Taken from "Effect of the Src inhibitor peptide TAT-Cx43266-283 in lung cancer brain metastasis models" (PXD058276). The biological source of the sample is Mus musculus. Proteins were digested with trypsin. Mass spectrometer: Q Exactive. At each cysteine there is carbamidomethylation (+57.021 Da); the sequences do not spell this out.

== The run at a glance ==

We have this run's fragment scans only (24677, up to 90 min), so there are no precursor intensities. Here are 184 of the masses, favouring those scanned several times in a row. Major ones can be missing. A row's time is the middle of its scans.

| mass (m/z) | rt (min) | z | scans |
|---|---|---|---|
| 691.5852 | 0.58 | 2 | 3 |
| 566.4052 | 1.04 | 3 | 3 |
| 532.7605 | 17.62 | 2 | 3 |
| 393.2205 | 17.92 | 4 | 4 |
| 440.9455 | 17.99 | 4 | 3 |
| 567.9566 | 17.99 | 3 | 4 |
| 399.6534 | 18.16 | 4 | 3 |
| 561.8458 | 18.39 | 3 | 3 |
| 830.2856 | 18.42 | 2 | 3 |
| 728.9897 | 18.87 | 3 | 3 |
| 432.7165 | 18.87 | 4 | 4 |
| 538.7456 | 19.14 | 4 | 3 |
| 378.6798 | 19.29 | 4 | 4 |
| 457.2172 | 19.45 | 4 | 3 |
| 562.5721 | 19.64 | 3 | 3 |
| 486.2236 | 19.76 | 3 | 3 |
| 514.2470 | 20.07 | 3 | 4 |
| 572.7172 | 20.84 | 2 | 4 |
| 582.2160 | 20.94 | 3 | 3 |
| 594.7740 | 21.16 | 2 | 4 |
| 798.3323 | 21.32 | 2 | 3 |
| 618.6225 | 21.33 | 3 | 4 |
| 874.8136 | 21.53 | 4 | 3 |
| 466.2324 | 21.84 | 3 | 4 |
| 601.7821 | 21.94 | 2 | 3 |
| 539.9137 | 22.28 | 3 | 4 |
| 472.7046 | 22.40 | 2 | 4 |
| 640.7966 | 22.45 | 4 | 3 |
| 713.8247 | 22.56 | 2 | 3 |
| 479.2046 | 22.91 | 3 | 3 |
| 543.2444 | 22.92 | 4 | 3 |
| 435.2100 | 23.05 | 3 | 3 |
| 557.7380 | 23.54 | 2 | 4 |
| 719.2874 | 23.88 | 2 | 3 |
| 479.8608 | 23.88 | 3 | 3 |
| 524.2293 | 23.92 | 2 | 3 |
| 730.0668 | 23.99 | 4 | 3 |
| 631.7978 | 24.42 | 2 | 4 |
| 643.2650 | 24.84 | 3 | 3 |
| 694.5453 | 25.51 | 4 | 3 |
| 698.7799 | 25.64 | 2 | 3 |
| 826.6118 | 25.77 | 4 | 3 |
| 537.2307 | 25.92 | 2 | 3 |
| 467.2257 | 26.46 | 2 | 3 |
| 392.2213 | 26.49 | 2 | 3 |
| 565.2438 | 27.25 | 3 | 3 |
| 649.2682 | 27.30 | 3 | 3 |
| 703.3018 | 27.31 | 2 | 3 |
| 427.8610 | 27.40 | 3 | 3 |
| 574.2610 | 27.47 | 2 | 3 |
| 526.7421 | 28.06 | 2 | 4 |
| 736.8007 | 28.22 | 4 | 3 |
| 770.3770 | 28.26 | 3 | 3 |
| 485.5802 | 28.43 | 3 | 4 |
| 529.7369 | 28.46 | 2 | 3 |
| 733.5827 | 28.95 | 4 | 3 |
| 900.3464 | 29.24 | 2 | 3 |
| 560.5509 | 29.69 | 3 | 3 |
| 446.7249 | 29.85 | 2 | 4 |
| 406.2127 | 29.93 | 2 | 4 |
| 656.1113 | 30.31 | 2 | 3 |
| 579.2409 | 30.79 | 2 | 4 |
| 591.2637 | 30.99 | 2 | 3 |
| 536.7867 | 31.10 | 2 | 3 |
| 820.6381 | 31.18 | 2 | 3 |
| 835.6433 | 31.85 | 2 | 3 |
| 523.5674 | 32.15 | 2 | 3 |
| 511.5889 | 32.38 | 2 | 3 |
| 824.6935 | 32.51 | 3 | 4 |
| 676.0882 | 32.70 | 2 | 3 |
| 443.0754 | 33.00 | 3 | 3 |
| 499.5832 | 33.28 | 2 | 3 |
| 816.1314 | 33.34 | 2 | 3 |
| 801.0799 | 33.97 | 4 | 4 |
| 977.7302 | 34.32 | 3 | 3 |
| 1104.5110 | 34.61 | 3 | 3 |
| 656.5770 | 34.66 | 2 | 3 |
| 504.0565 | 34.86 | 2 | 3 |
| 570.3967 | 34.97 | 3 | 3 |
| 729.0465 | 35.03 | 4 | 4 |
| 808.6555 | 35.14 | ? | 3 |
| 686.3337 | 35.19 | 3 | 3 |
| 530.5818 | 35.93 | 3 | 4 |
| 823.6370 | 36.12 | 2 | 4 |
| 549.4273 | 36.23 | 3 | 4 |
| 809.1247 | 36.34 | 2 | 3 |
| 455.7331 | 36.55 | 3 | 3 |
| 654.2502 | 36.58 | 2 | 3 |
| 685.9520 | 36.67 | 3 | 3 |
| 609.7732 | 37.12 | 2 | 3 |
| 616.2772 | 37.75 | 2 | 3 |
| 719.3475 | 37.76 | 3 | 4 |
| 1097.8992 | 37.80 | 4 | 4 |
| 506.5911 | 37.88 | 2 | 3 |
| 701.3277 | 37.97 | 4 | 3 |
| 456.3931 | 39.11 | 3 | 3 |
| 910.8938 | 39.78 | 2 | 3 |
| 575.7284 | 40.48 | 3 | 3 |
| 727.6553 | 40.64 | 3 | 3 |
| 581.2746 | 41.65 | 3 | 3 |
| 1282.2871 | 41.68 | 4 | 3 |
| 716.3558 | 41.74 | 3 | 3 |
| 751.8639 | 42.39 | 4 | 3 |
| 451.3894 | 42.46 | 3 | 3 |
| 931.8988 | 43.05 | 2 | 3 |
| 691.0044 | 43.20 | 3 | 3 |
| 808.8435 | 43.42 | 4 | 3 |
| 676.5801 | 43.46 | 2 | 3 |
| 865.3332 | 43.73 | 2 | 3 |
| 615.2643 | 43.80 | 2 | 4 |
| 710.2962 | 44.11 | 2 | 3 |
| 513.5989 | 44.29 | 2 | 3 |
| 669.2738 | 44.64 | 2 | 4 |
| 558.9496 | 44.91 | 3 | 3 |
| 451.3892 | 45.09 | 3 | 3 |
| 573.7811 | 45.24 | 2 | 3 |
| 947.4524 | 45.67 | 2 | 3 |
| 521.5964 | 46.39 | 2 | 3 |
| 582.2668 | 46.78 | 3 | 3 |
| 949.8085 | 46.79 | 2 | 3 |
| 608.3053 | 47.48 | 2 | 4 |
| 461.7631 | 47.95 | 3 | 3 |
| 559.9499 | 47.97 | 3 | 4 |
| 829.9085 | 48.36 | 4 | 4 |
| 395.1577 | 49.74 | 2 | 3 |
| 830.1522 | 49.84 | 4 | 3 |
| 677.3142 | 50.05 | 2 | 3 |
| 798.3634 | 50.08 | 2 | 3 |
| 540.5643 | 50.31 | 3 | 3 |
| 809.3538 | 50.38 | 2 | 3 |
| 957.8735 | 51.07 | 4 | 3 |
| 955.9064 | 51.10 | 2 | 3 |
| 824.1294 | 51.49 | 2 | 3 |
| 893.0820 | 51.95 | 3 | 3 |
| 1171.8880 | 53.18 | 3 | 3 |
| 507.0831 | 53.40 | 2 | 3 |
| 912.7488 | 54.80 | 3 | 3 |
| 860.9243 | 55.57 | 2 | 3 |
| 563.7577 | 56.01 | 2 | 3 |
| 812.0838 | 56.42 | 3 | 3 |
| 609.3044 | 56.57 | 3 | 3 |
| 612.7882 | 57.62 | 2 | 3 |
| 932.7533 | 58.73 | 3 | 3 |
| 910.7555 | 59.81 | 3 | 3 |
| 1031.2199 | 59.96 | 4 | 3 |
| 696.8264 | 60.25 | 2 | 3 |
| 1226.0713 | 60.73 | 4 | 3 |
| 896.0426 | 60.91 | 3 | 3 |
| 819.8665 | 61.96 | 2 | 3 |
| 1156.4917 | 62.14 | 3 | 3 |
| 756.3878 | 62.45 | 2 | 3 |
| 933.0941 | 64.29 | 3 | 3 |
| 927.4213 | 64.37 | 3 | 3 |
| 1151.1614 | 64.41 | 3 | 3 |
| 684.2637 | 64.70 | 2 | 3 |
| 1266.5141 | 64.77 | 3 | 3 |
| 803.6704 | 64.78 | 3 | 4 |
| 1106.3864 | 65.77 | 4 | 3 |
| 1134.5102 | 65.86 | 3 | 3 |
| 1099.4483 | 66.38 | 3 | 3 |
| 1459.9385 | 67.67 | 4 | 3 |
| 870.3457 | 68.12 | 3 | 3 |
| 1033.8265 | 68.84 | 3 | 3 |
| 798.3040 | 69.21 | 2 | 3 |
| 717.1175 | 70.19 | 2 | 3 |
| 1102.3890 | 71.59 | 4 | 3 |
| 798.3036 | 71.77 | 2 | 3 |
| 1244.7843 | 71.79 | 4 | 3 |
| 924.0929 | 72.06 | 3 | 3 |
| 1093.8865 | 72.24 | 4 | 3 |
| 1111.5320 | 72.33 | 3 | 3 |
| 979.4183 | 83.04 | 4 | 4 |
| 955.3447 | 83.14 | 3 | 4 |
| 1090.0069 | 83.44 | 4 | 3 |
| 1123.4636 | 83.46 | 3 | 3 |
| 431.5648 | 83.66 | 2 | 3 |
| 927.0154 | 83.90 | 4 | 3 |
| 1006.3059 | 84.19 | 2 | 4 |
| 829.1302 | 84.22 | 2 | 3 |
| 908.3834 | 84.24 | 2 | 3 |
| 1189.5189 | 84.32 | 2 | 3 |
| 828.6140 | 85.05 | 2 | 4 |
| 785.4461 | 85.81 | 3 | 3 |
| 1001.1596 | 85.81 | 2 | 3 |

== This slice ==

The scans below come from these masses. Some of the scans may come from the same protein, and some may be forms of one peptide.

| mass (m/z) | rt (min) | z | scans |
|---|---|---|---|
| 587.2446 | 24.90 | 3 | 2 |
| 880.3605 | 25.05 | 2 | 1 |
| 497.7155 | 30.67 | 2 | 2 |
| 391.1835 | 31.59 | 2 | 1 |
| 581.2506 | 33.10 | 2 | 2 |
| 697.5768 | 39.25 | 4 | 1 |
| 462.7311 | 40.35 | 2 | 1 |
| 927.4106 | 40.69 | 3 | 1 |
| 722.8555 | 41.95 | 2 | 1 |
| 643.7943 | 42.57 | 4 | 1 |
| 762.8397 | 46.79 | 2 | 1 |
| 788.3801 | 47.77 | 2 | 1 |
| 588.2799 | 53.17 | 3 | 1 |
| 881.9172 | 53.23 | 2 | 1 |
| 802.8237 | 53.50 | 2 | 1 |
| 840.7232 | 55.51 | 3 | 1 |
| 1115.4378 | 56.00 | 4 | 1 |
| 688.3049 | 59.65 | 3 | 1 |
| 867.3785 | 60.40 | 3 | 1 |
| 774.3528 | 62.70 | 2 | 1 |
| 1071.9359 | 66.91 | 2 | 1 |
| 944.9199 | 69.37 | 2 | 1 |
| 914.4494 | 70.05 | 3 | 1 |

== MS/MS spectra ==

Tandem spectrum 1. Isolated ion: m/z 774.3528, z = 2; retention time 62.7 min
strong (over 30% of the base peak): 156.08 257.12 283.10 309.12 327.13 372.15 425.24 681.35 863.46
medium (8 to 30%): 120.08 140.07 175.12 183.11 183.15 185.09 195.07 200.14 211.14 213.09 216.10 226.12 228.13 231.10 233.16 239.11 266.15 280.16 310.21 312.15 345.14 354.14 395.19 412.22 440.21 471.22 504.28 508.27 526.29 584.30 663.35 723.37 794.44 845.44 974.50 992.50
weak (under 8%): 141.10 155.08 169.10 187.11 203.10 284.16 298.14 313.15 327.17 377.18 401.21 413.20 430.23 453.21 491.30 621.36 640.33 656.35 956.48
Likeliest peptide: ETNLES(+79.97)LPLVDTH
How sure: confident, 99%
Assignments: y1 +H = 156.08 | y2 +T = 257.12 | y3 +D = 372.15 | y4 +V = 471.22 | y5 +L = 584.30 | y6 +P = 681.35 | y7 +L = 794.44 | b2 +ET = 231.10 | b3 +N = 345.14 | y2-H2O = 239.11 | y3-H2O = 354.14 | y4-H2O = 453.21 | y6-H2O = 663.35 | y8-H3PO4 = 863.46 | y9-H3PO4 = 992.50 | b2-H2O = 213.09 | b3-H2O = 327.13 | b4-H2O = 440.21 | a2 = 203.10 | LP-CO internal = 183.15 | NL-CO internal = 200.14 | LP internal = 211.14 | TN internal = 216.10 | NL internal = 228.13 | PLV internal = 310.21 | PLVD internal = 425.24 | PLVDT internal = 526.29

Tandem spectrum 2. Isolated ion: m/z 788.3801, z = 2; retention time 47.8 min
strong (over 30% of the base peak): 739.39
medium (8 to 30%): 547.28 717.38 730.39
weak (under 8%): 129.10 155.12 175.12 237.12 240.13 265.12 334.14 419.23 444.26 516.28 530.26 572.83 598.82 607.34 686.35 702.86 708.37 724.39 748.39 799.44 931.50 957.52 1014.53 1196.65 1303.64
Likeliest peptide: TYS(+79.97)LGSALRPSTSR
How sure: probable, 90%
Assignments: y1 +R = 175.12 | y5 = 547.28 | y8 2+ +ALR = 444.26 | y10 2+ +GS = 516.28 | y11 2+ +L = 572.83 | b2 +TY = 265.12 | y5-NH3 = 530.26 | y6-NH3 = 686.35 | y7-NH3 = 799.44 | y9-NH3 = 957.52 | y10-NH3 = 1014.53 | y12-H3PO4 2+ = 607.34 | b3-H3PO4 = 334.14 | b9-H3PO4 = 931.50 | a2 = 237.12 | precursor-H3PO4 2+ = 739.39

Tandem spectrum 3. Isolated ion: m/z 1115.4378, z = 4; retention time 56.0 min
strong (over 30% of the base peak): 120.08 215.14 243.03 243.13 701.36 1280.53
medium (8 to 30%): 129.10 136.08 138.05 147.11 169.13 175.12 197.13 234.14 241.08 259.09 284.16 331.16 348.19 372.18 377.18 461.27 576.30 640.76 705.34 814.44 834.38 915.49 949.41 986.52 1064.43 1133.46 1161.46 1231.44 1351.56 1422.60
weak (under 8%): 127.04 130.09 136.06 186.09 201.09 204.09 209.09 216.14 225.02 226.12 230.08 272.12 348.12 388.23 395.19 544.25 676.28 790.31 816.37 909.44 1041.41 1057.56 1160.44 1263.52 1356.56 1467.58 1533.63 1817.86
Likeliest peptide: IEEPVSMEMDNHLSDKDESCYDNAEAAFS(+79.97)DDEEDLNSK
How sure: probable, 90%
Assignments: y1 +K = 147.11 | y2 +S = 234.14 | y3 +N = 348.19 | y4 +L = 461.27 | y5 +D = 576.30 | y6 +E = 705.34 | y7 +E = 834.38 | y8 +D = 949.41 | y9 +D = 1064.43 | y10 +S(+79.97) = 1231.44 | b2 +IE = 243.13 | b3 +E = 372.18 | y1-H2O = 129.10 | y1-NH3 = 130.09 | y2-H2O = 216.14 | y3-NH3 = 331.16 | y7-H2O = 816.37 | y10-H3PO4 = 1133.46 | y11-H3PO4 = 1280.53 | y11-H3PO4 2+ = 640.76 | y12-H3PO4 = 1351.56 | y12-H3PO4 2+ = 676.28 | y13-H3PO4 = 1422.60 | a2 = 215.14 | PV-CO internal = 169.13 | NA internal = 186.09 | PV internal = 197.13 | AE internal = 201.09 | DN internal = 230.08 | EE-H2O internal = 241.08 | EE internal = 259.09 | AEA internal = 272.12 | PVS internal = 284.16 | SME internal = 348.12 | PVSME internal = 544.25 | Imm-F = 120.08 | Imm-Y = 136.08

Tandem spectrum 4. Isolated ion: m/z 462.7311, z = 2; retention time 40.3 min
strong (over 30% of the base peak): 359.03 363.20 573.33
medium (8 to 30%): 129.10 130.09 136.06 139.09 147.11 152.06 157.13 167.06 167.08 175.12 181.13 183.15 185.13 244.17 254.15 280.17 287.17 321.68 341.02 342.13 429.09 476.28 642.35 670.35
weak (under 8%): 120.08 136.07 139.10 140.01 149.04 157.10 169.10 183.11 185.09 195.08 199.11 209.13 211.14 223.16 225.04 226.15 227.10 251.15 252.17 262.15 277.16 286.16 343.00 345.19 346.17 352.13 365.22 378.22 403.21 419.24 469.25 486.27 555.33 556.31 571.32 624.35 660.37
Likeliest peptide: ALS(+79.97)PITSR
How sure: confident, 99%
Assignments: y1 +R = 175.12 | y2 +S = 262.15 | y3 +T = 363.20 | y4 +I = 476.28 | y5 +P = 573.33 | y5 2+ = 287.17 | b2 +AL = 185.13 | b3 +S(+79.97) = 352.13 | y3-H2O = 345.19 | y3-NH3 = 346.17 | y5-H2O = 555.33 | y5-NH3 = 556.31 | y6-H3PO4 = 642.35 | y6-H3PO4 2+ = 321.68 | y7-H3PO4 2+ = 378.22 | b3-H3PO4 = 254.15 | a2 = 157.13

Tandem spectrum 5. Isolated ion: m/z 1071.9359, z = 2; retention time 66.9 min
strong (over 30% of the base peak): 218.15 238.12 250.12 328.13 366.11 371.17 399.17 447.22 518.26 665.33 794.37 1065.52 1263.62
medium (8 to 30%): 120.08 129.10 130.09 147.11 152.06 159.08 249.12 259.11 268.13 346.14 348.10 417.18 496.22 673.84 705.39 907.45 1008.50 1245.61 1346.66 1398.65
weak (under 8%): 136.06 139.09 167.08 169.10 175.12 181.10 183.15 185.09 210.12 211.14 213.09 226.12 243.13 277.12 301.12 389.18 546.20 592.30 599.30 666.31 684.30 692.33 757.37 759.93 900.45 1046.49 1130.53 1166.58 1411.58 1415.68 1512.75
Likeliest peptide: EFS(+79.97)APST(+79.97)PTGTLEFAGGDAK
How sure: probable, 95%
Assignments: y1 +K = 147.11 | y2 +A = 218.15 | y5 +GGD = 447.22 | y6 +A = 518.26 | y7 +F = 665.33 | y8 +E = 794.37 | y9 +L = 907.45 | y10 +T = 1008.50 | y11 +G = 1065.52 | y12 +T = 1166.58 | y13 +P = 1263.62 | b2 +EF = 277.12 | y1-H2O = 129.10 | y1-NH3 = 130.09 | y13-H2O = 1245.61 | y14-H3PO4 = 1346.66 | y14-H3PO4 2+ = 673.84 | b2-H2O = 259.11 | b3-H3PO4 = 346.14 | b4-H3PO4 = 417.18 | a2 = 249.12 | TG internal = 159.08 | PS-H2O internal = 167.08 | AP internal = 169.10 | PS internal = 185.09 | LE internal = 243.13 | AGGD internal = 301.12 | PST(+79.97)-H2O internal = 348.10 | PST(+79.97) internal = 366.11 | Imm-F = 120.08

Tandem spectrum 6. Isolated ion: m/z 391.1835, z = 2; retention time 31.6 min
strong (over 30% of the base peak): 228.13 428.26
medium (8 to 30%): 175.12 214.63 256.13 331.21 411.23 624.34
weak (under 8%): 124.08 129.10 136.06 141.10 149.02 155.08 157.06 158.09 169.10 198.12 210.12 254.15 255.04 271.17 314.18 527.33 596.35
Likeliest peptide: SS(+79.97)VPGVR
How sure: possible, 60%
Could also be: S(+79.97)SVPGVR, unlikely, 35%
The fragments leave the site open.
Assignments for the leading candidate: y1 +R = 175.12 | y3 +GV = 331.21 | y4 +P = 428.26 | y4 2+ = 214.63 | y5 +V = 527.33 | b2 +SS(+79.97) = 255.04 | y1-NH3 = 158.09 | y3-NH3 = 314.18 | y4-NH3 = 411.23 | y6-H3PO4 = 596.35 | b2-H3PO4 = 157.06 | b3-H3PO4 = 256.13 | PG internal = 155.08 | VPG internal = 254.15

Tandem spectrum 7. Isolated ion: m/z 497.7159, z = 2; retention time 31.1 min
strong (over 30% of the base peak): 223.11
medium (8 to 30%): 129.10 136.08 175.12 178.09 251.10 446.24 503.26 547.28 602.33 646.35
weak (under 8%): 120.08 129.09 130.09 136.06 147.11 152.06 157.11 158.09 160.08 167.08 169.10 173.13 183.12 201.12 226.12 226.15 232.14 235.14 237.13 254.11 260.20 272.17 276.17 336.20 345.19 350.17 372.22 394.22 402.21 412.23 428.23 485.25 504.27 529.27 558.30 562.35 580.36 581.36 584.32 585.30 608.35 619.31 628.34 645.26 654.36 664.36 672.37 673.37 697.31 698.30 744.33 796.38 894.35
Likeliest peptide: SYVTTS(+79.97)TR
How sure: likely, 80%
Could also be: SYVTT(+79.97)STR, unlikely, 15%
The fragments leave the site open.
Assignments for the leading candidate: y1 +R = 175.12 | y2 +T = 276.17 | y5 +TTS(+79.97) = 645.26 | y6 +V = 744.33 | b2 +SY = 251.10 | b3 +V = 350.17 | y1-H2O = 157.11 | y1-NH3 = 158.09 | y3-H3PO4 = 345.19 | y4-H3PO4 = 446.24 | y5-H3PO4 = 547.28 | y6-H3PO4 = 646.35 | a2 = 223.11 | VT-CO internal = 173.13 | VT internal = 201.12 | Imm-Y = 136.08

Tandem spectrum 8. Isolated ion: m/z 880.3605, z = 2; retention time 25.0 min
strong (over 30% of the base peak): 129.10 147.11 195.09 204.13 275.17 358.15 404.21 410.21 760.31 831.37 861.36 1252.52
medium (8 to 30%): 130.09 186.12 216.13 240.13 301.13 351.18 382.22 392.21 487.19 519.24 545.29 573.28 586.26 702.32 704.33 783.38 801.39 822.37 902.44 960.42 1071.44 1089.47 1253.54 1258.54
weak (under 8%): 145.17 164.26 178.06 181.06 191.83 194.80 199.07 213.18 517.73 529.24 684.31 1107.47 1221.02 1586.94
Likeliest peptide: SKGHYEVTGS(+79.97)DDEAGK
How sure: confident, 98%
Assignments: y1 +K = 147.11 | y2 +G = 204.13 | y3 +A = 275.17 | y4 +E = 404.21 | y5 +D = 519.24 | b2 +SK = 216.13 | b4 +GH = 410.21 | b5 +Y = 573.28 | b6 +E = 702.32 | b7 +V = 801.39 | b8 +T = 902.44 | y1-H2O = 129.10 | y1-NH3 = 130.09 | y2-H2O = 186.12 | y8-H3PO4 = 760.31 | y9-H3PO4 = 861.36 | y10-H3PO4 = 960.42 | y11-H3PO4 = 1089.47 | y12-H3PO4 = 1252.52 | b4-H2O = 392.21 | b6-H2O = 684.31 | b7-H2O = 783.38 | b12-H3PO4 = 1258.54 | a4 = 382.22 | a5 = 545.29 | precursor-H3PO4 2+ = 831.37 | GH internal = 195.09 | HY internal = 301.13 | GHY internal = 358.15 | HYEV internal = 529.24

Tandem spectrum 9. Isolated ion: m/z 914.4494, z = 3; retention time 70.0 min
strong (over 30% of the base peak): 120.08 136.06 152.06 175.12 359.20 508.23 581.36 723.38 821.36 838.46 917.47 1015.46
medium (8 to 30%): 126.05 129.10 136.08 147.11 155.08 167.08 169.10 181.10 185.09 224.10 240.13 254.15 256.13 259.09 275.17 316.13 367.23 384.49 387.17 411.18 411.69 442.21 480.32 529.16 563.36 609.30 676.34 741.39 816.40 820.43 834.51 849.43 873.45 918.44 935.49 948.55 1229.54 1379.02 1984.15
Likeliest peptide: TPGVLLPGVGGPSAFGMTSPPPPTS(+79.97)PSR
How sure: probable, 85%
Could also be: TPGVLLPGVGGPSAFGMTSPPPPT(+79.97)SPSR, unlikely, 5%
The fragments leave the site open.
Assignments for the leading candidate: y1 +R = 175.12 | y3 +PS = 359.20 | y7 = 821.36 | y7 2+ = 411.18 | y9 +PP = 1015.46 | y9 2+ = 508.23 | b3 +TPG = 256.13 | b6 +VLL = 581.36 | b9 +PGV = 834.51 | b11 +GG = 948.55 | y7-H3PO4 = 723.38 | y8-H3PO4 = 820.43 | y9-H3PO4 = 917.47 | b2-H2O = 181.10 | b6-H2O = 563.36 | PG internal = 155.08 | PS-H2O internal = 167.08 | PS internal = 185.09 | PGV internal = 254.15 | PGVL internal = 367.23 | PGVLL internal = 480.32 | Imm-F = 120.08

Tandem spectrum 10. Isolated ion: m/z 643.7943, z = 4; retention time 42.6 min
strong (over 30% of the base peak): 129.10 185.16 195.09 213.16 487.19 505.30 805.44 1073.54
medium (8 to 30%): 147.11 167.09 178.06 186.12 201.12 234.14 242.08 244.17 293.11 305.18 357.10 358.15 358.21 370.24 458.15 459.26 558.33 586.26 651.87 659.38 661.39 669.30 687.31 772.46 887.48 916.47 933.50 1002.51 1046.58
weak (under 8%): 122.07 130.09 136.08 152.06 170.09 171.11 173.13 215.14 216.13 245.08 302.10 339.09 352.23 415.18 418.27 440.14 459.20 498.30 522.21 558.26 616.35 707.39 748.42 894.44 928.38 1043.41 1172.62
Likeliest peptide: GHYEVTGS(+79.97)DDEAGKLQGSGVSLASK
How sure: confident, 99%
Assignments: y1 +K = 147.11 | y2 +S = 234.14 | y3 +A = 305.18 | y4 +L = 418.27 | y5 +S = 505.30 | y7 +GV = 661.39 | y8 +S = 748.42 | y9 +G = 805.44 | y10 +Q = 933.50 | y11 +L = 1046.58 | y13 2+ +GK = 616.35 | y14 2+ +A = 651.87 | b2 +GH = 195.09 | b3 +Y = 358.15 | b4 +E = 487.19 | b5 +V = 586.26 | b6 +T = 687.31 | y1-H2O = 129.10 | y1-NH3 = 130.09 | y2-H2O = 216.13 | y4-NH3 2+ = 201.12 | y10-NH3 = 916.47 | y15-H2O 2+ = 707.39 | y19-H3PO4 2+ = 894.44 | b6-H2O = 669.30 | b9-H3PO4 = 928.38 | b10-H3PO4 = 1043.41 | b10-H3PO4 2+ = 522.21 | a2 = 167.09 | a4 = 459.20 | a5 = 558.26 | GK internal = 186.12 | DE internal = 245.08 | YE internal = 293.11 | KLQ internal = 370.24 | Imm-Y = 136.08

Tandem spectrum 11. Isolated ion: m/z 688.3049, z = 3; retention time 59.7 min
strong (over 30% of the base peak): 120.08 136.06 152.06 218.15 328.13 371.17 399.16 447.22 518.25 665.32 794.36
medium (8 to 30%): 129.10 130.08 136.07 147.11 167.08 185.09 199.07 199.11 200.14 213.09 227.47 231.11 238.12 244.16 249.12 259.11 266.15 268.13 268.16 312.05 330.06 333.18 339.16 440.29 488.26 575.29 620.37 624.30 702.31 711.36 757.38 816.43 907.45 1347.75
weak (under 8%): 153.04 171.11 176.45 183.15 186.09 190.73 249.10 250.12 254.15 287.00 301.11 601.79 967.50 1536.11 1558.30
Likeliest peptide: EFSAPS(+79.97)TPTGTLEFAGGDAK
How sure: unlikely, 35%
Could also be: EFSAPST(+79.97)PTGTLEFAGGDAK, unlikely, 25%; EFS(+79.97)APSTPTGTLEFAGGDAK, unlikely, 25%; EFSAPSTPT(+79.97)GTLEFAGGDAK, unlikely, 5%
The fragments leave the site open.
Assignments for the leading candidate: y1 +K = 147.11 | y2 +A = 218.15 | y3 +D = 333.18 | y5 +GG = 447.22 | y6 +A = 518.25 | y7 +F = 665.32 | y8 +E = 794.36 | y9 +L = 907.45 | y1-H2O = 129.10 | y1-NH3 = 130.08 | y2-H2O = 200.14 | b2-H2O = 259.11 | b7-H3PO4 = 702.31 | a2 = 249.12 | AGGD internal = 301.11 | Imm-F = 120.08

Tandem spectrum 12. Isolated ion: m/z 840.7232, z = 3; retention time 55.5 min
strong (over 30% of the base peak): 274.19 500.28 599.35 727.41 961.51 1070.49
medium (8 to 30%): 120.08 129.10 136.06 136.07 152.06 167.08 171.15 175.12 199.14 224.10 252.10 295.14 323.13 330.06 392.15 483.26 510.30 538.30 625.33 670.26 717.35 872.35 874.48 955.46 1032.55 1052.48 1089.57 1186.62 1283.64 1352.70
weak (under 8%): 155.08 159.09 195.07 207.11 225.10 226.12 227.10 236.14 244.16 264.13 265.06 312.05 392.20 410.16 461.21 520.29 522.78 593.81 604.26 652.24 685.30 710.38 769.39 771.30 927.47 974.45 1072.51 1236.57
Likeliest peptide: VVTTHSSGWDPS(+79.97)PGASFQVPEVR
How sure: confident, 99%
Assignments: y1 +R = 175.12 | y2 +V = 274.19 | y4 +PE = 500.28 | y5 +V = 599.35 | y6 +Q = 727.41 | y7 +F = 874.48 | y8 +S = 961.51 | y9 +A = 1032.55 | y10 +G = 1089.57 | y11 +P = 1186.62 | y11 2+ = 593.81 | b2 +VV = 199.14 | b5 +TTH = 538.30 | b6 +S = 625.33 | b8 +SG = 769.39 | b9 +W = 955.46 | b10 +D = 1070.49 | y4-NH3 = 483.26 | y6-NH3 = 710.38 | y13-H3PO4 = 1352.70 | b5-H2O = 520.29 | b10-H2O = 1052.48 | b12-H3PO4 = 1236.57 | a2 = 171.15 | a5 = 510.30 | a9 = 927.47 | PG internal = 155.08 | HS internal = 225.10 | PGA internal = 226.12 | PE internal = 227.10 | PS(+79.97) internal = 265.06 | Imm-F = 120.08 | Imm-W = 159.09

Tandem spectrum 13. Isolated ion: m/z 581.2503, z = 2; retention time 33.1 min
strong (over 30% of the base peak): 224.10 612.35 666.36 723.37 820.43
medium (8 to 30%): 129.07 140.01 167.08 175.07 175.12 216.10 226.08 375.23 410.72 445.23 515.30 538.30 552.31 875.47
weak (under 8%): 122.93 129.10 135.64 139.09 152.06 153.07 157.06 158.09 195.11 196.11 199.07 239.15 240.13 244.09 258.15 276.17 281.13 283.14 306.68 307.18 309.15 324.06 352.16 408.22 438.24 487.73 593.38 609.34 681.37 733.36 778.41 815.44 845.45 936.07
Likeliest peptide: SSS(+79.97)PGGAYVTR
How sure: confident, 98%
Assignments: y1 +R = 175.12 | y2 +T = 276.17 | y3 +V = 375.23 | y4 +Y = 538.30 | y5 +A = 609.34 | y6 +G = 666.36 | y7 +G = 723.37 | y8 +P = 820.43 | y8 2+ = 410.72 | b2 +SS = 175.07 | y1-NH3 = 158.09 | y9-H3PO4 2+ = 445.23 | b2-H2O = 157.06 | b3-H3PO4 = 244.09 | b3-H2O = 324.06 | GA internal = 129.07 | PGGA internal = 283.14

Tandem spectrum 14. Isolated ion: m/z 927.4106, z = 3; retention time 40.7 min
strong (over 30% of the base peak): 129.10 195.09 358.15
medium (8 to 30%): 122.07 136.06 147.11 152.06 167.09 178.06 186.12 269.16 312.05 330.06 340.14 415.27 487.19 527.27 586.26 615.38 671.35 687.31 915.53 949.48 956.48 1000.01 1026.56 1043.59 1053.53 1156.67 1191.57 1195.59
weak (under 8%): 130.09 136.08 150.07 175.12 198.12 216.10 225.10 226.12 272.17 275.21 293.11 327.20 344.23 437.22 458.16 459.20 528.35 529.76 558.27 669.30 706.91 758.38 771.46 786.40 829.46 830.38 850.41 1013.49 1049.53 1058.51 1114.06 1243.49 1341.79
Compared with scan 10, this peptide measures about 208.06 Da heavier. Recurring here: that scan's b2, b3, b4, b5, b6 and y1. Moved by the same mass: scan 10's y8 to 956.48 (y9 here), y9 to 1013.49 (y10 here).
Likeliest peptide: GHYEVTGS(+79.97)DDEAGKLQGSGVSLAS(+79.97)KK
How sure: probable, 90%
Assignments: y1 +K = 147.11 | y2 +K = 275.21 | y9 = 956.48 | y10 +G = 1013.49 | b2 +GH = 195.09 | b3 +Y = 358.15 | b4 +E = 487.19 | b5 +V = 586.26 | b6 +T = 687.31 | y1-H2O = 129.10 | y1-NH3 = 130.09 | y3-H3PO4 = 344.23 | y4-H3PO4 = 415.27 | y5-H3PO4 = 528.35 | y6-H3PO4 = 615.38 | y8-H3PO4 = 771.46 | y10-H3PO4 = 915.53 | y11-H3PO4 = 1043.59 | y12-H3PO4 = 1156.67 | y14-H3PO4 = 1341.79 | y15-H3PO4 2+ = 706.91 | b3-H2O = 340.14 | b6-H2O = 669.30 | b12-H3PO4 = 1243.49 | a2 = 167.09 | a4 = 459.20 | a5 = 558.27 | GK internal = 186.12 | YE internal = 293.11 | Imm-Y = 136.08

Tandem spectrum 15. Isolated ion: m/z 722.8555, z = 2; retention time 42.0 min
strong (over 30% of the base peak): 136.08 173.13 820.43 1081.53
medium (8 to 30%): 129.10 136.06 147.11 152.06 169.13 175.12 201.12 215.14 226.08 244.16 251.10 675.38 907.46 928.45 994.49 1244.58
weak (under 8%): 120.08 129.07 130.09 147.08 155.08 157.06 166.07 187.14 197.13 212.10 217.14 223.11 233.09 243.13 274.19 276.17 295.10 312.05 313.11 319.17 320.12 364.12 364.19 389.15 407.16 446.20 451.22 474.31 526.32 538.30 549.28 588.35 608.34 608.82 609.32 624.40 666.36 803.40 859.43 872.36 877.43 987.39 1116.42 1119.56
Against scan 13, the neutral mass is about 283.21 Da heavier. The peaks in common include that scan's y1, y2, y4, y6 and y8.
Likeliest peptide: SLYSSSPGGAYVTR
How sure: confident, 99%
Assignments: y1 +R = 175.12 | y2 +T = 276.17 | y4 +YV = 538.30 | y6 +GA = 666.36 | y8 +PG = 820.43 | y9 +S = 907.46 | y10 +S = 994.49 | y11 +S = 1081.53 | y12 +Y = 1244.58 | b2 +SL = 201.12 | b3 +Y = 364.19 | b4 +S = 451.22 | y8-NH3 = 803.40 | a2 = 173.13 | GA internal = 129.07 | PG internal = 155.08 | PGG internal = 212.10 | YS-CO internal = 223.11 | YS-H2O internal = 233.09 | YS internal = 251.10 | PGGAY internal = 446.20 | Imm-Y = 136.08

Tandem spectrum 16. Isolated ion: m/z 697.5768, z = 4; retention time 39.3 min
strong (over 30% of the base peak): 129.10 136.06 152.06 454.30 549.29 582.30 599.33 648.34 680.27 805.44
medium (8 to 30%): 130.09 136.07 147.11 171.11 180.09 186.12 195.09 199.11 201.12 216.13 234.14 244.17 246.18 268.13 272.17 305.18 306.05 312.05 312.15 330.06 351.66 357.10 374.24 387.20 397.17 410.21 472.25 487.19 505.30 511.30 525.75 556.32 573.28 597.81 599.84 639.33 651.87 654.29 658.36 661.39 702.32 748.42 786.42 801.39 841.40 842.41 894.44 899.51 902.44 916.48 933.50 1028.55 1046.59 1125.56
Compared with scan 10, this peptide measures about 215.13 Da heavier. The peaks in common include that scan's y3, y5, y7, y8, y9, y10, y11 and y14 2+. Moved by the same mass: that scan's b2 to 410.21 (b4 here), b3 to 573.28 (b5 here), b4 to 702.32 (b6 here), b5 to 801.39 (b7 here), b6 to 902.44 (b8 here).
Likeliest peptide: SKGHYEVTGS(+79.97)DDEAGKLQGSGVSLASK
How sure: confident, 98%
Assignments: y1 +K = 147.11 | y2 +S = 234.14 | y3 +A = 305.18 | y5 +SL = 505.30 | y7 +GV = 661.39 | y8 +S = 748.42 | y9 +G = 805.44 | y10 +Q = 933.50 | y11 +L = 1046.59 | y14 2+ +AGK = 651.87 | b2 +SK = 216.13 | b4 +GH = 410.21 | b5 +Y = 573.28 | b6 +E = 702.32 | b6 2+ = 351.66 | b7 +V = 801.39 | b8 +T = 902.44 | y1-H2O = 129.10 | y1-NH3 = 130.09 | y4-NH3 2+ = 201.12 | y10-NH3 = 916.48 | y19-H3PO4 2+ = 894.44 | b2-NH3 = 199.11 | GHYE internal = 487.19 | Imm-Y = 136.07

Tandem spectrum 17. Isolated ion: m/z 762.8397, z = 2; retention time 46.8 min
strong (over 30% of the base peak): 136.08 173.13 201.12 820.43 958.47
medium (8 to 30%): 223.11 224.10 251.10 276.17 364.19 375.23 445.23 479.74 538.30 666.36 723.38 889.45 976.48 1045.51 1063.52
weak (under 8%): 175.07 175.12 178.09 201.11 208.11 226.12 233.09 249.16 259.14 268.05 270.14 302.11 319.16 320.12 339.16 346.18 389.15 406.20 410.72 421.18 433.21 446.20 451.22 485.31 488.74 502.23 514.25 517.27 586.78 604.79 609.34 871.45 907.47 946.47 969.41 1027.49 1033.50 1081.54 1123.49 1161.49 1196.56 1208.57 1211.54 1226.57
Relative to scan 15, the neutral mass is about 79.97 Da heavier. Recurring here: scan 15's b2, b3, b4, y1, y2, y4, y6 and y8. Shifted by that mass: that scan's y11 to 1161.49.
Likeliest peptide: SLYSSS(+79.97)PGGAYVTR
How sure: confident, 98%
Assignments: y1 +R = 175.12 | y2 +T = 276.17 | y3 +V = 375.23 | y4 +Y = 538.30 | y5 +A = 609.34 | y6 +G = 666.36 | y7 +G = 723.38 | y8 +P = 820.43 | y8 2+ = 410.72 | y11 +SSS(+79.97) = 1161.49 | b2 +SL = 201.12 | b3 +Y = 364.19 | b4 +S = 451.22 | y2-NH3 = 259.14 | y9-H3PO4 = 889.45 | y9-H2O = 969.41 | y9-H3PO4 2+ = 445.23 | y10-H3PO4 = 976.48 | y10-H3PO4 2+ = 488.74 | y11-H3PO4 = 1063.52 | y12-H3PO4 = 1226.57 | b3-H2O = 346.18 | b4-H2O = 433.21 | a2 = 173.13 | SS internal = 175.07 | YS-CO internal = 223.11 | YS-H2O internal = 233.09 | YS internal = 251.10 | PGGAY internal = 446.20 | Imm-Y = 136.08

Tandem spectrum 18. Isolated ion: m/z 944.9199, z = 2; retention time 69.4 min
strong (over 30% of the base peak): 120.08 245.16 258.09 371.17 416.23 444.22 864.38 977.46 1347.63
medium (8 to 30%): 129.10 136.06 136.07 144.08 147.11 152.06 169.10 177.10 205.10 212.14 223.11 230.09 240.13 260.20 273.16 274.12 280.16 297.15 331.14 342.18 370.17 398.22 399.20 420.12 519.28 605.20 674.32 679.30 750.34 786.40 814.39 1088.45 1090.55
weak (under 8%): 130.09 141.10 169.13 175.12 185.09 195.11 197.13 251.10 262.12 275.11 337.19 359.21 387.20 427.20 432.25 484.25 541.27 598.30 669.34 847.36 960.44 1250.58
Likeliest peptide: GFGS(+79.97)LPCILNACSGDIK
How sure: confident, 99%
Assignments: y1 +K = 147.11 | y2 +I = 260.20 | y4 +GD = 432.25 | y5 +S = 519.28 | y6 +C = 679.30 | y7 +A = 750.34 | y8 +N = 864.38 | y9 +L = 977.46 | y10 +I = 1090.55 | y11 +C = 1250.58 | y12 +P = 1347.63 | y12 2+ = 674.32 | b2 +GF = 205.10 | b3 +G = 262.12 | y1-H2O = 129.10 | y1-NH3 = 130.09 | y8-NH3 = 847.36 | y9-NH3 = 960.44 | b4-H3PO4 = 331.14 | b5-H3PO4 = 444.22 | b6-H3PO4 = 541.27 | b8-H3PO4 = 814.39 | a2 = 177.10 | PC-CO internal = 230.09 | PC internal = 258.09 | CI internal = 274.12 | LPC internal = 371.17 | CIL internal = 387.20 | CSGD internal = 420.12 | LPCI internal = 484.25 | PCILN internal = 598.30 | Imm-F = 120.08

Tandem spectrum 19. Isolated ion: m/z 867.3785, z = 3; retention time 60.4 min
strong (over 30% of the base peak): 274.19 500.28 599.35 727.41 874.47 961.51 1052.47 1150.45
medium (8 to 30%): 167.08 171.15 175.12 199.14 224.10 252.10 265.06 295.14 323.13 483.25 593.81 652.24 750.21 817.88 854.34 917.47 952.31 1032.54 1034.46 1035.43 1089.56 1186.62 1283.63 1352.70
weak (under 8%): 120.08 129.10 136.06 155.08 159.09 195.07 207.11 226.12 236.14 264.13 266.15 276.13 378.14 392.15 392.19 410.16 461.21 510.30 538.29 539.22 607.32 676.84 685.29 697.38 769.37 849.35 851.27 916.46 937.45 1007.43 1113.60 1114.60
Against scan 12, the neutral mass is about 79.97 Da heavier. The peaks in common include that scan's y5, y6, y7, y8, y9, y10, y11 and y11 2+. Moved by the same mass: that scan's b8 to 849.35, b9 to 1035.43, b10 to 1150.45.
Likeliest peptide: VVTTHS(+79.97)SGWDPS(+79.97)PGASFQVPEVR
How sure: likely, 65%
Could also be: VVTTHSS(+79.97)GWDPS(+79.97)PGASFQVPEVR, unlikely, 25%
The fragments leave the site open.
Assignments for the leading candidate: y1 +R = 175.12 | y2 +V = 274.19 | y4 +PE = 500.28 | y5 +V = 599.35 | y6 +Q = 727.41 | y7 +F = 874.47 | y8 +S = 961.51 | y9 +A = 1032.54 | y10 +G = 1089.56 | y11 +P = 1186.62 | y11 2+ = 593.81 | b2 +VV = 199.14 | b5 +TTH = 538.29 | b8 +S(+79.97)SG = 849.35 | b9 +W = 1035.43 | b10 +D = 1150.45 | y4-NH3 = 483.25 | y13-H3PO4 = 1352.70 | y13-H3PO4 2+ = 676.84 | b6-H3PO4 = 607.32 | b9-H3PO4 = 937.45 | b10-H3PO4 = 1052.47 | a2 = 171.15 | a5 = 510.30 | a9 = 1007.43 | PG internal = 155.08 | PGA internal = 226.12 | PS(+79.97) internal = 265.06 | FQ internal = 276.13 | Imm-F = 120.08 | Imm-W = 159.09

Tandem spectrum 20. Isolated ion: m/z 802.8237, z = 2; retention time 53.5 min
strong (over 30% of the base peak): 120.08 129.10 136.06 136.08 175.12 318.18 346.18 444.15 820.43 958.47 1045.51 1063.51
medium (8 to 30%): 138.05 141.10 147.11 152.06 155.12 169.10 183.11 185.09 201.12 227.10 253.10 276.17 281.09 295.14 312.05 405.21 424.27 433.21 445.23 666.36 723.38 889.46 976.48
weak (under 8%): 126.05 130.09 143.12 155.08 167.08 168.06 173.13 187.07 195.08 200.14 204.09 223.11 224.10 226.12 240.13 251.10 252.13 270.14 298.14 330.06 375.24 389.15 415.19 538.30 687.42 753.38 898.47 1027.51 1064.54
Against scan 17, this peptide measures about 79.97 Da heavier. Shared peaks include that scan's y1, y2, y3, y4, y6, y7 and y8. Shifted by that mass: that scan's b2 to 281.09, b3 to 444.15.
Likeliest peptide: S(+79.97)LYSSS(+79.97)PGGAYVTR
How sure: confident, 98%
Assignments: y1 +R = 175.12 | y2 +T = 276.17 | y3 +V = 375.24 | y4 +Y = 538.30 | y6 +GA = 666.36 | y7 +G = 723.38 | y8 +P = 820.43 | b2 +S(+79.97)L = 281.09 | b3 +Y = 444.15 | y9-H3PO4 = 889.46 | y9-H3PO4 2+ = 445.23 | y10-H3PO4 = 976.48 | y11-H3PO4 = 1063.51 | b2-H3PO4 = 183.11 | b3-H3PO4 = 346.18 | b4-H3PO4 = 433.21 | a2 = 253.10 | PG internal = 155.08 | VT-CO internal = 173.13 | VT internal = 201.12 | YS-CO internal = 223.11 | YS internal = 251.10 | Imm-Y = 136.08

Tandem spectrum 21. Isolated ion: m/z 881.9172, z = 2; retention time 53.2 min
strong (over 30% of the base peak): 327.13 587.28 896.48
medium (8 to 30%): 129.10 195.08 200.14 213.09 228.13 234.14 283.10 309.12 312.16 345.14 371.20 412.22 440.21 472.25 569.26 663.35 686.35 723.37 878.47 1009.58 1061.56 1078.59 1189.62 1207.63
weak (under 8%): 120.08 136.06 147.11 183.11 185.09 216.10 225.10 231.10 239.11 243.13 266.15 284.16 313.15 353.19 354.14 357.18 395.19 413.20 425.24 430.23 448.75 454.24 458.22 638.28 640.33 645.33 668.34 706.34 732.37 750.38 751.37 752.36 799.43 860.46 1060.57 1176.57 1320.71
Relative to scan 1, the neutral mass is about 215.13 Da heavier. The peaks in common include that scan's b2 and b3. Moved by the same mass: scan 1's y1 to 371.20 (y3 here), y2 to 472.25 (y4 here), y4 to 686.35 (y6 here), y5 to 799.43 (y7 here), y6 to 896.48 (y8 here).
Likeliest peptide: ETNLES(+79.97)LPLVDTHSK
How sure: confident, 99%
Assignments: y1 +K = 147.11 | y2 +S = 234.14 | y3 +H = 371.20 | y4 +T = 472.25 | y6 +VD = 686.35 | y7 +L = 799.43 | y8 +P = 896.48 | y8 2+ = 448.75 | y9 +L = 1009.58 | b2 +ET = 231.10 | b3 +N = 345.14 | b4 +L = 458.22 | b10 = 1176.57 | y1-H2O = 129.10 | y3-H2O = 353.19 | y4-H2O = 454.24 | y6-H2O = 668.34 | y8-H2O = 878.47 | y11-H3PO4 = 1207.63 | y12-H3PO4 = 1320.71 | b2-H2O = 213.09 | b3-H2O = 327.13 | b4-H2O = 440.21 | b5-H2O = 569.26 | a4 = 430.23 | NL-CO internal = 200.14 | TN internal = 216.10 | HS internal = 225.10 | NL internal = 228.13 | TH internal = 239.11 | LE internal = 243.13 | DTH internal = 354.14 | NLE internal = 357.18 | PLVD internal = 425.24 | PLVDTH internal = 663.35

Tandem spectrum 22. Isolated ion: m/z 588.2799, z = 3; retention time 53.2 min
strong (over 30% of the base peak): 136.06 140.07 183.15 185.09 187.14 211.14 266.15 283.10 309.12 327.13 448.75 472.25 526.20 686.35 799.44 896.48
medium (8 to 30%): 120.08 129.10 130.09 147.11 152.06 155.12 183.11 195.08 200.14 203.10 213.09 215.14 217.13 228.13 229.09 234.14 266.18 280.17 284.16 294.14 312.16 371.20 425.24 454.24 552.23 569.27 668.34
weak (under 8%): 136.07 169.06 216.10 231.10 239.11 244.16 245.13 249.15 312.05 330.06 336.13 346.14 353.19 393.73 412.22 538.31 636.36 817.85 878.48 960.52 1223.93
The same neutral mass as scan 21, in a different charge state and at about the same time. The peaks in common include scan 21's y1, y2, y3, y4, y6, y7, y8 and y8 2+.
Likeliest peptide: ETNLES(+79.97)LPLVDTHSK
How sure: probable, 95%
Assignments: y1 +K = 147.11 | y2 +S = 234.14 | y3 +H = 371.20 | y4 +T = 472.25 | y5 2+ +D = 294.14 | y6 +V = 686.35 | y7 +L = 799.44 | y8 +P = 896.48 | y8 2+ = 448.75 | b2 +ET = 231.10 | y1-H2O = 129.10 | y1-NH3 = 130.09 | y4-H2O = 454.24 | y6-H2O = 668.34 | y8-H2O = 878.48 | b2-H2O = 213.09 | b3-H2O = 327.13 | a2 = 203.10 | PLVD internal = 425.24

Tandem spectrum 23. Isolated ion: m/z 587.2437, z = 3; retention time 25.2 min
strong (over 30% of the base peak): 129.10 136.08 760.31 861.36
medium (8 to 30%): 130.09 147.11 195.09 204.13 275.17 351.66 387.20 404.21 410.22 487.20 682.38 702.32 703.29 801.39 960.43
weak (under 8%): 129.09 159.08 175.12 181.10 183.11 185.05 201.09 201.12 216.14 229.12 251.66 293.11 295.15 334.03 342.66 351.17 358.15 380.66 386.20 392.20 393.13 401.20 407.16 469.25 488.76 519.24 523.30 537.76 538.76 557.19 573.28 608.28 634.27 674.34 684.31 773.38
The same neutral mass as scan 8, in a different charge state and at about the same time. The peaks in common include that scan's b5, b6, b7, y1, y2, y3, y4 and y5.
Likeliest peptide: SKGHYEVTGS(+79.97)DDEAGK
How sure: confident, 99%
Assignments: y1 +K = 147.11 | y2 +G = 204.13 | y3 +A = 275.17 | y4 +E = 404.21 | y5 +D = 519.24 | y6 +D = 634.27 | b2 +SK = 216.14 | b4 +GH = 410.22 | b5 +Y = 573.28 | b6 +E = 702.32 | b6 2+ = 351.66 | b7 +V = 801.39 | b7 2+ = 401.20 | y1-H2O = 129.10 | y1-NH3 = 130.09 | y4-H2O = 386.20 | y7-H3PO4 = 703.29 | y8-H3PO4 = 760.31 | y8-H3PO4 2+ = 380.66 | y9-H3PO4 = 861.36 | y10-H3PO4 = 960.43 | b4-H2O = 392.20 | b6-H2O = 684.31 | b6-H2O 2+ = 342.66 | TG internal = 159.08 | VT-H2O internal = 183.11 | GH internal = 195.09 | EA internal = 201.09 | VT internal = 201.12 | EV internal = 229.12 | YE internal = 293.11 | GHY internal = 358.15 | GHYE internal = 487.20 | Imm-Y = 136.08

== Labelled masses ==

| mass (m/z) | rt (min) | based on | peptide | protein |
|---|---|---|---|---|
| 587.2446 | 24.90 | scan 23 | SKGHYEVTGS(+79.97)DDEAGK | Ahnak |
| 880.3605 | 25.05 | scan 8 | SKGHYEVTGS(+79.97)DDEAGK | Ahnak |
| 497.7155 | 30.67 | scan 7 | SYVTTS(+79.97)TR (site uncertain) | Vim |
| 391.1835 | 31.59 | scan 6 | SS(+79.97)VPGVR (site uncertain) | Vim |
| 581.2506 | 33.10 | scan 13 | SSS(+79.97)PGGAYVTR | Vim |
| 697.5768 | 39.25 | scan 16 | SKGHYEVTGS(+79.97)DDEAGKLQGSGVSLASK | Ahnak |
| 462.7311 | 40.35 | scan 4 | ALS(+79.97)PITSR | Ep400 |
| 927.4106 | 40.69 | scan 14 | GHYEVTGS(+79.97)DDEAGKLQGSGVSLAS(+79.97)KK | Ahnak |
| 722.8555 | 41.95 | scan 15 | SLYSSSPGGAYVTR | Vim |
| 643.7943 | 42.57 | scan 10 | GHYEVTGS(+79.97)DDEAGKLQGSGVSLASK | Ahnak |
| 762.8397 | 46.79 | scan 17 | SLYSSS(+79.97)PGGAYVTR | Vim |
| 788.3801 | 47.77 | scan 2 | TYS(+79.97)LGSALRPSTSR | Vim |
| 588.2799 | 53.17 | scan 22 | ETNLES(+79.97)LPLVDTHSK | Vim |
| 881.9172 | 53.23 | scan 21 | ETNLES(+79.97)LPLVDTHSK | Vim |
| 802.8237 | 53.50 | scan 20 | S(+79.97)LYSSS(+79.97)PGGAYVTR | Vim |
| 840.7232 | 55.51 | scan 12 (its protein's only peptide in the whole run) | VVTTHSSGWDPS(+79.97)PGASFQVPEVR | Map6d1 (rests on one peptide) |
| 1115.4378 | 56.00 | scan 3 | IEEPVSMEMDNHLSDKDESCYDNAEAAFS(+79.97)DDEEDLNSK | Ints3 |
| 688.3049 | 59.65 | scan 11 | EFSAPS(+79.97)TPTGTLEFAGGDAK (site uncertain) | Ahnak |
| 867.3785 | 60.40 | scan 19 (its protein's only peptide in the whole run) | VVTTHS(+79.97)SGWDPS(+79.97)PGASFQVPEVR (site uncertain) | Map6d1 (rests on one peptide) |
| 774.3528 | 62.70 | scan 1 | ETNLES(+79.97)LPLVDTH | Vim |
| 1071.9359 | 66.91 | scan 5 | EFS(+79.97)APST(+79.97)PTGTLEFAGGDAK | Ahnak |
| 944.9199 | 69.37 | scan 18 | GFGS(+79.97)LPCILNACSGDIK | Spire2 |
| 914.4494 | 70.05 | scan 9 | TPGVLLPGVGGPSAFGMTSPPPPTS(+79.97)PSR (site uncertain) | Ep400 |

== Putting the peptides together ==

- Scans 1, 2, 6, 7, 13, 15, 17, 20, 21 and 22: 7 peptides of Vimentin (Vim, P20152). These scans cover residues 29-64, 72-78 and 425-439 of its 466 residues.
- Scans 4 and 9: 2 peptides of E1A-binding protein p400 (Ep400, Q8CHI8). These scans cover residues 297-324 and 733-740 of its 3072 residues.
- Scans 5, 8, 10, 11, 14, 16 and 23: 5 peptides of AHNAK nucleoprotein (Ahnak, E9Q616). These scans cover residues 5561-5580 and 5598-5625 of its 5656 residues.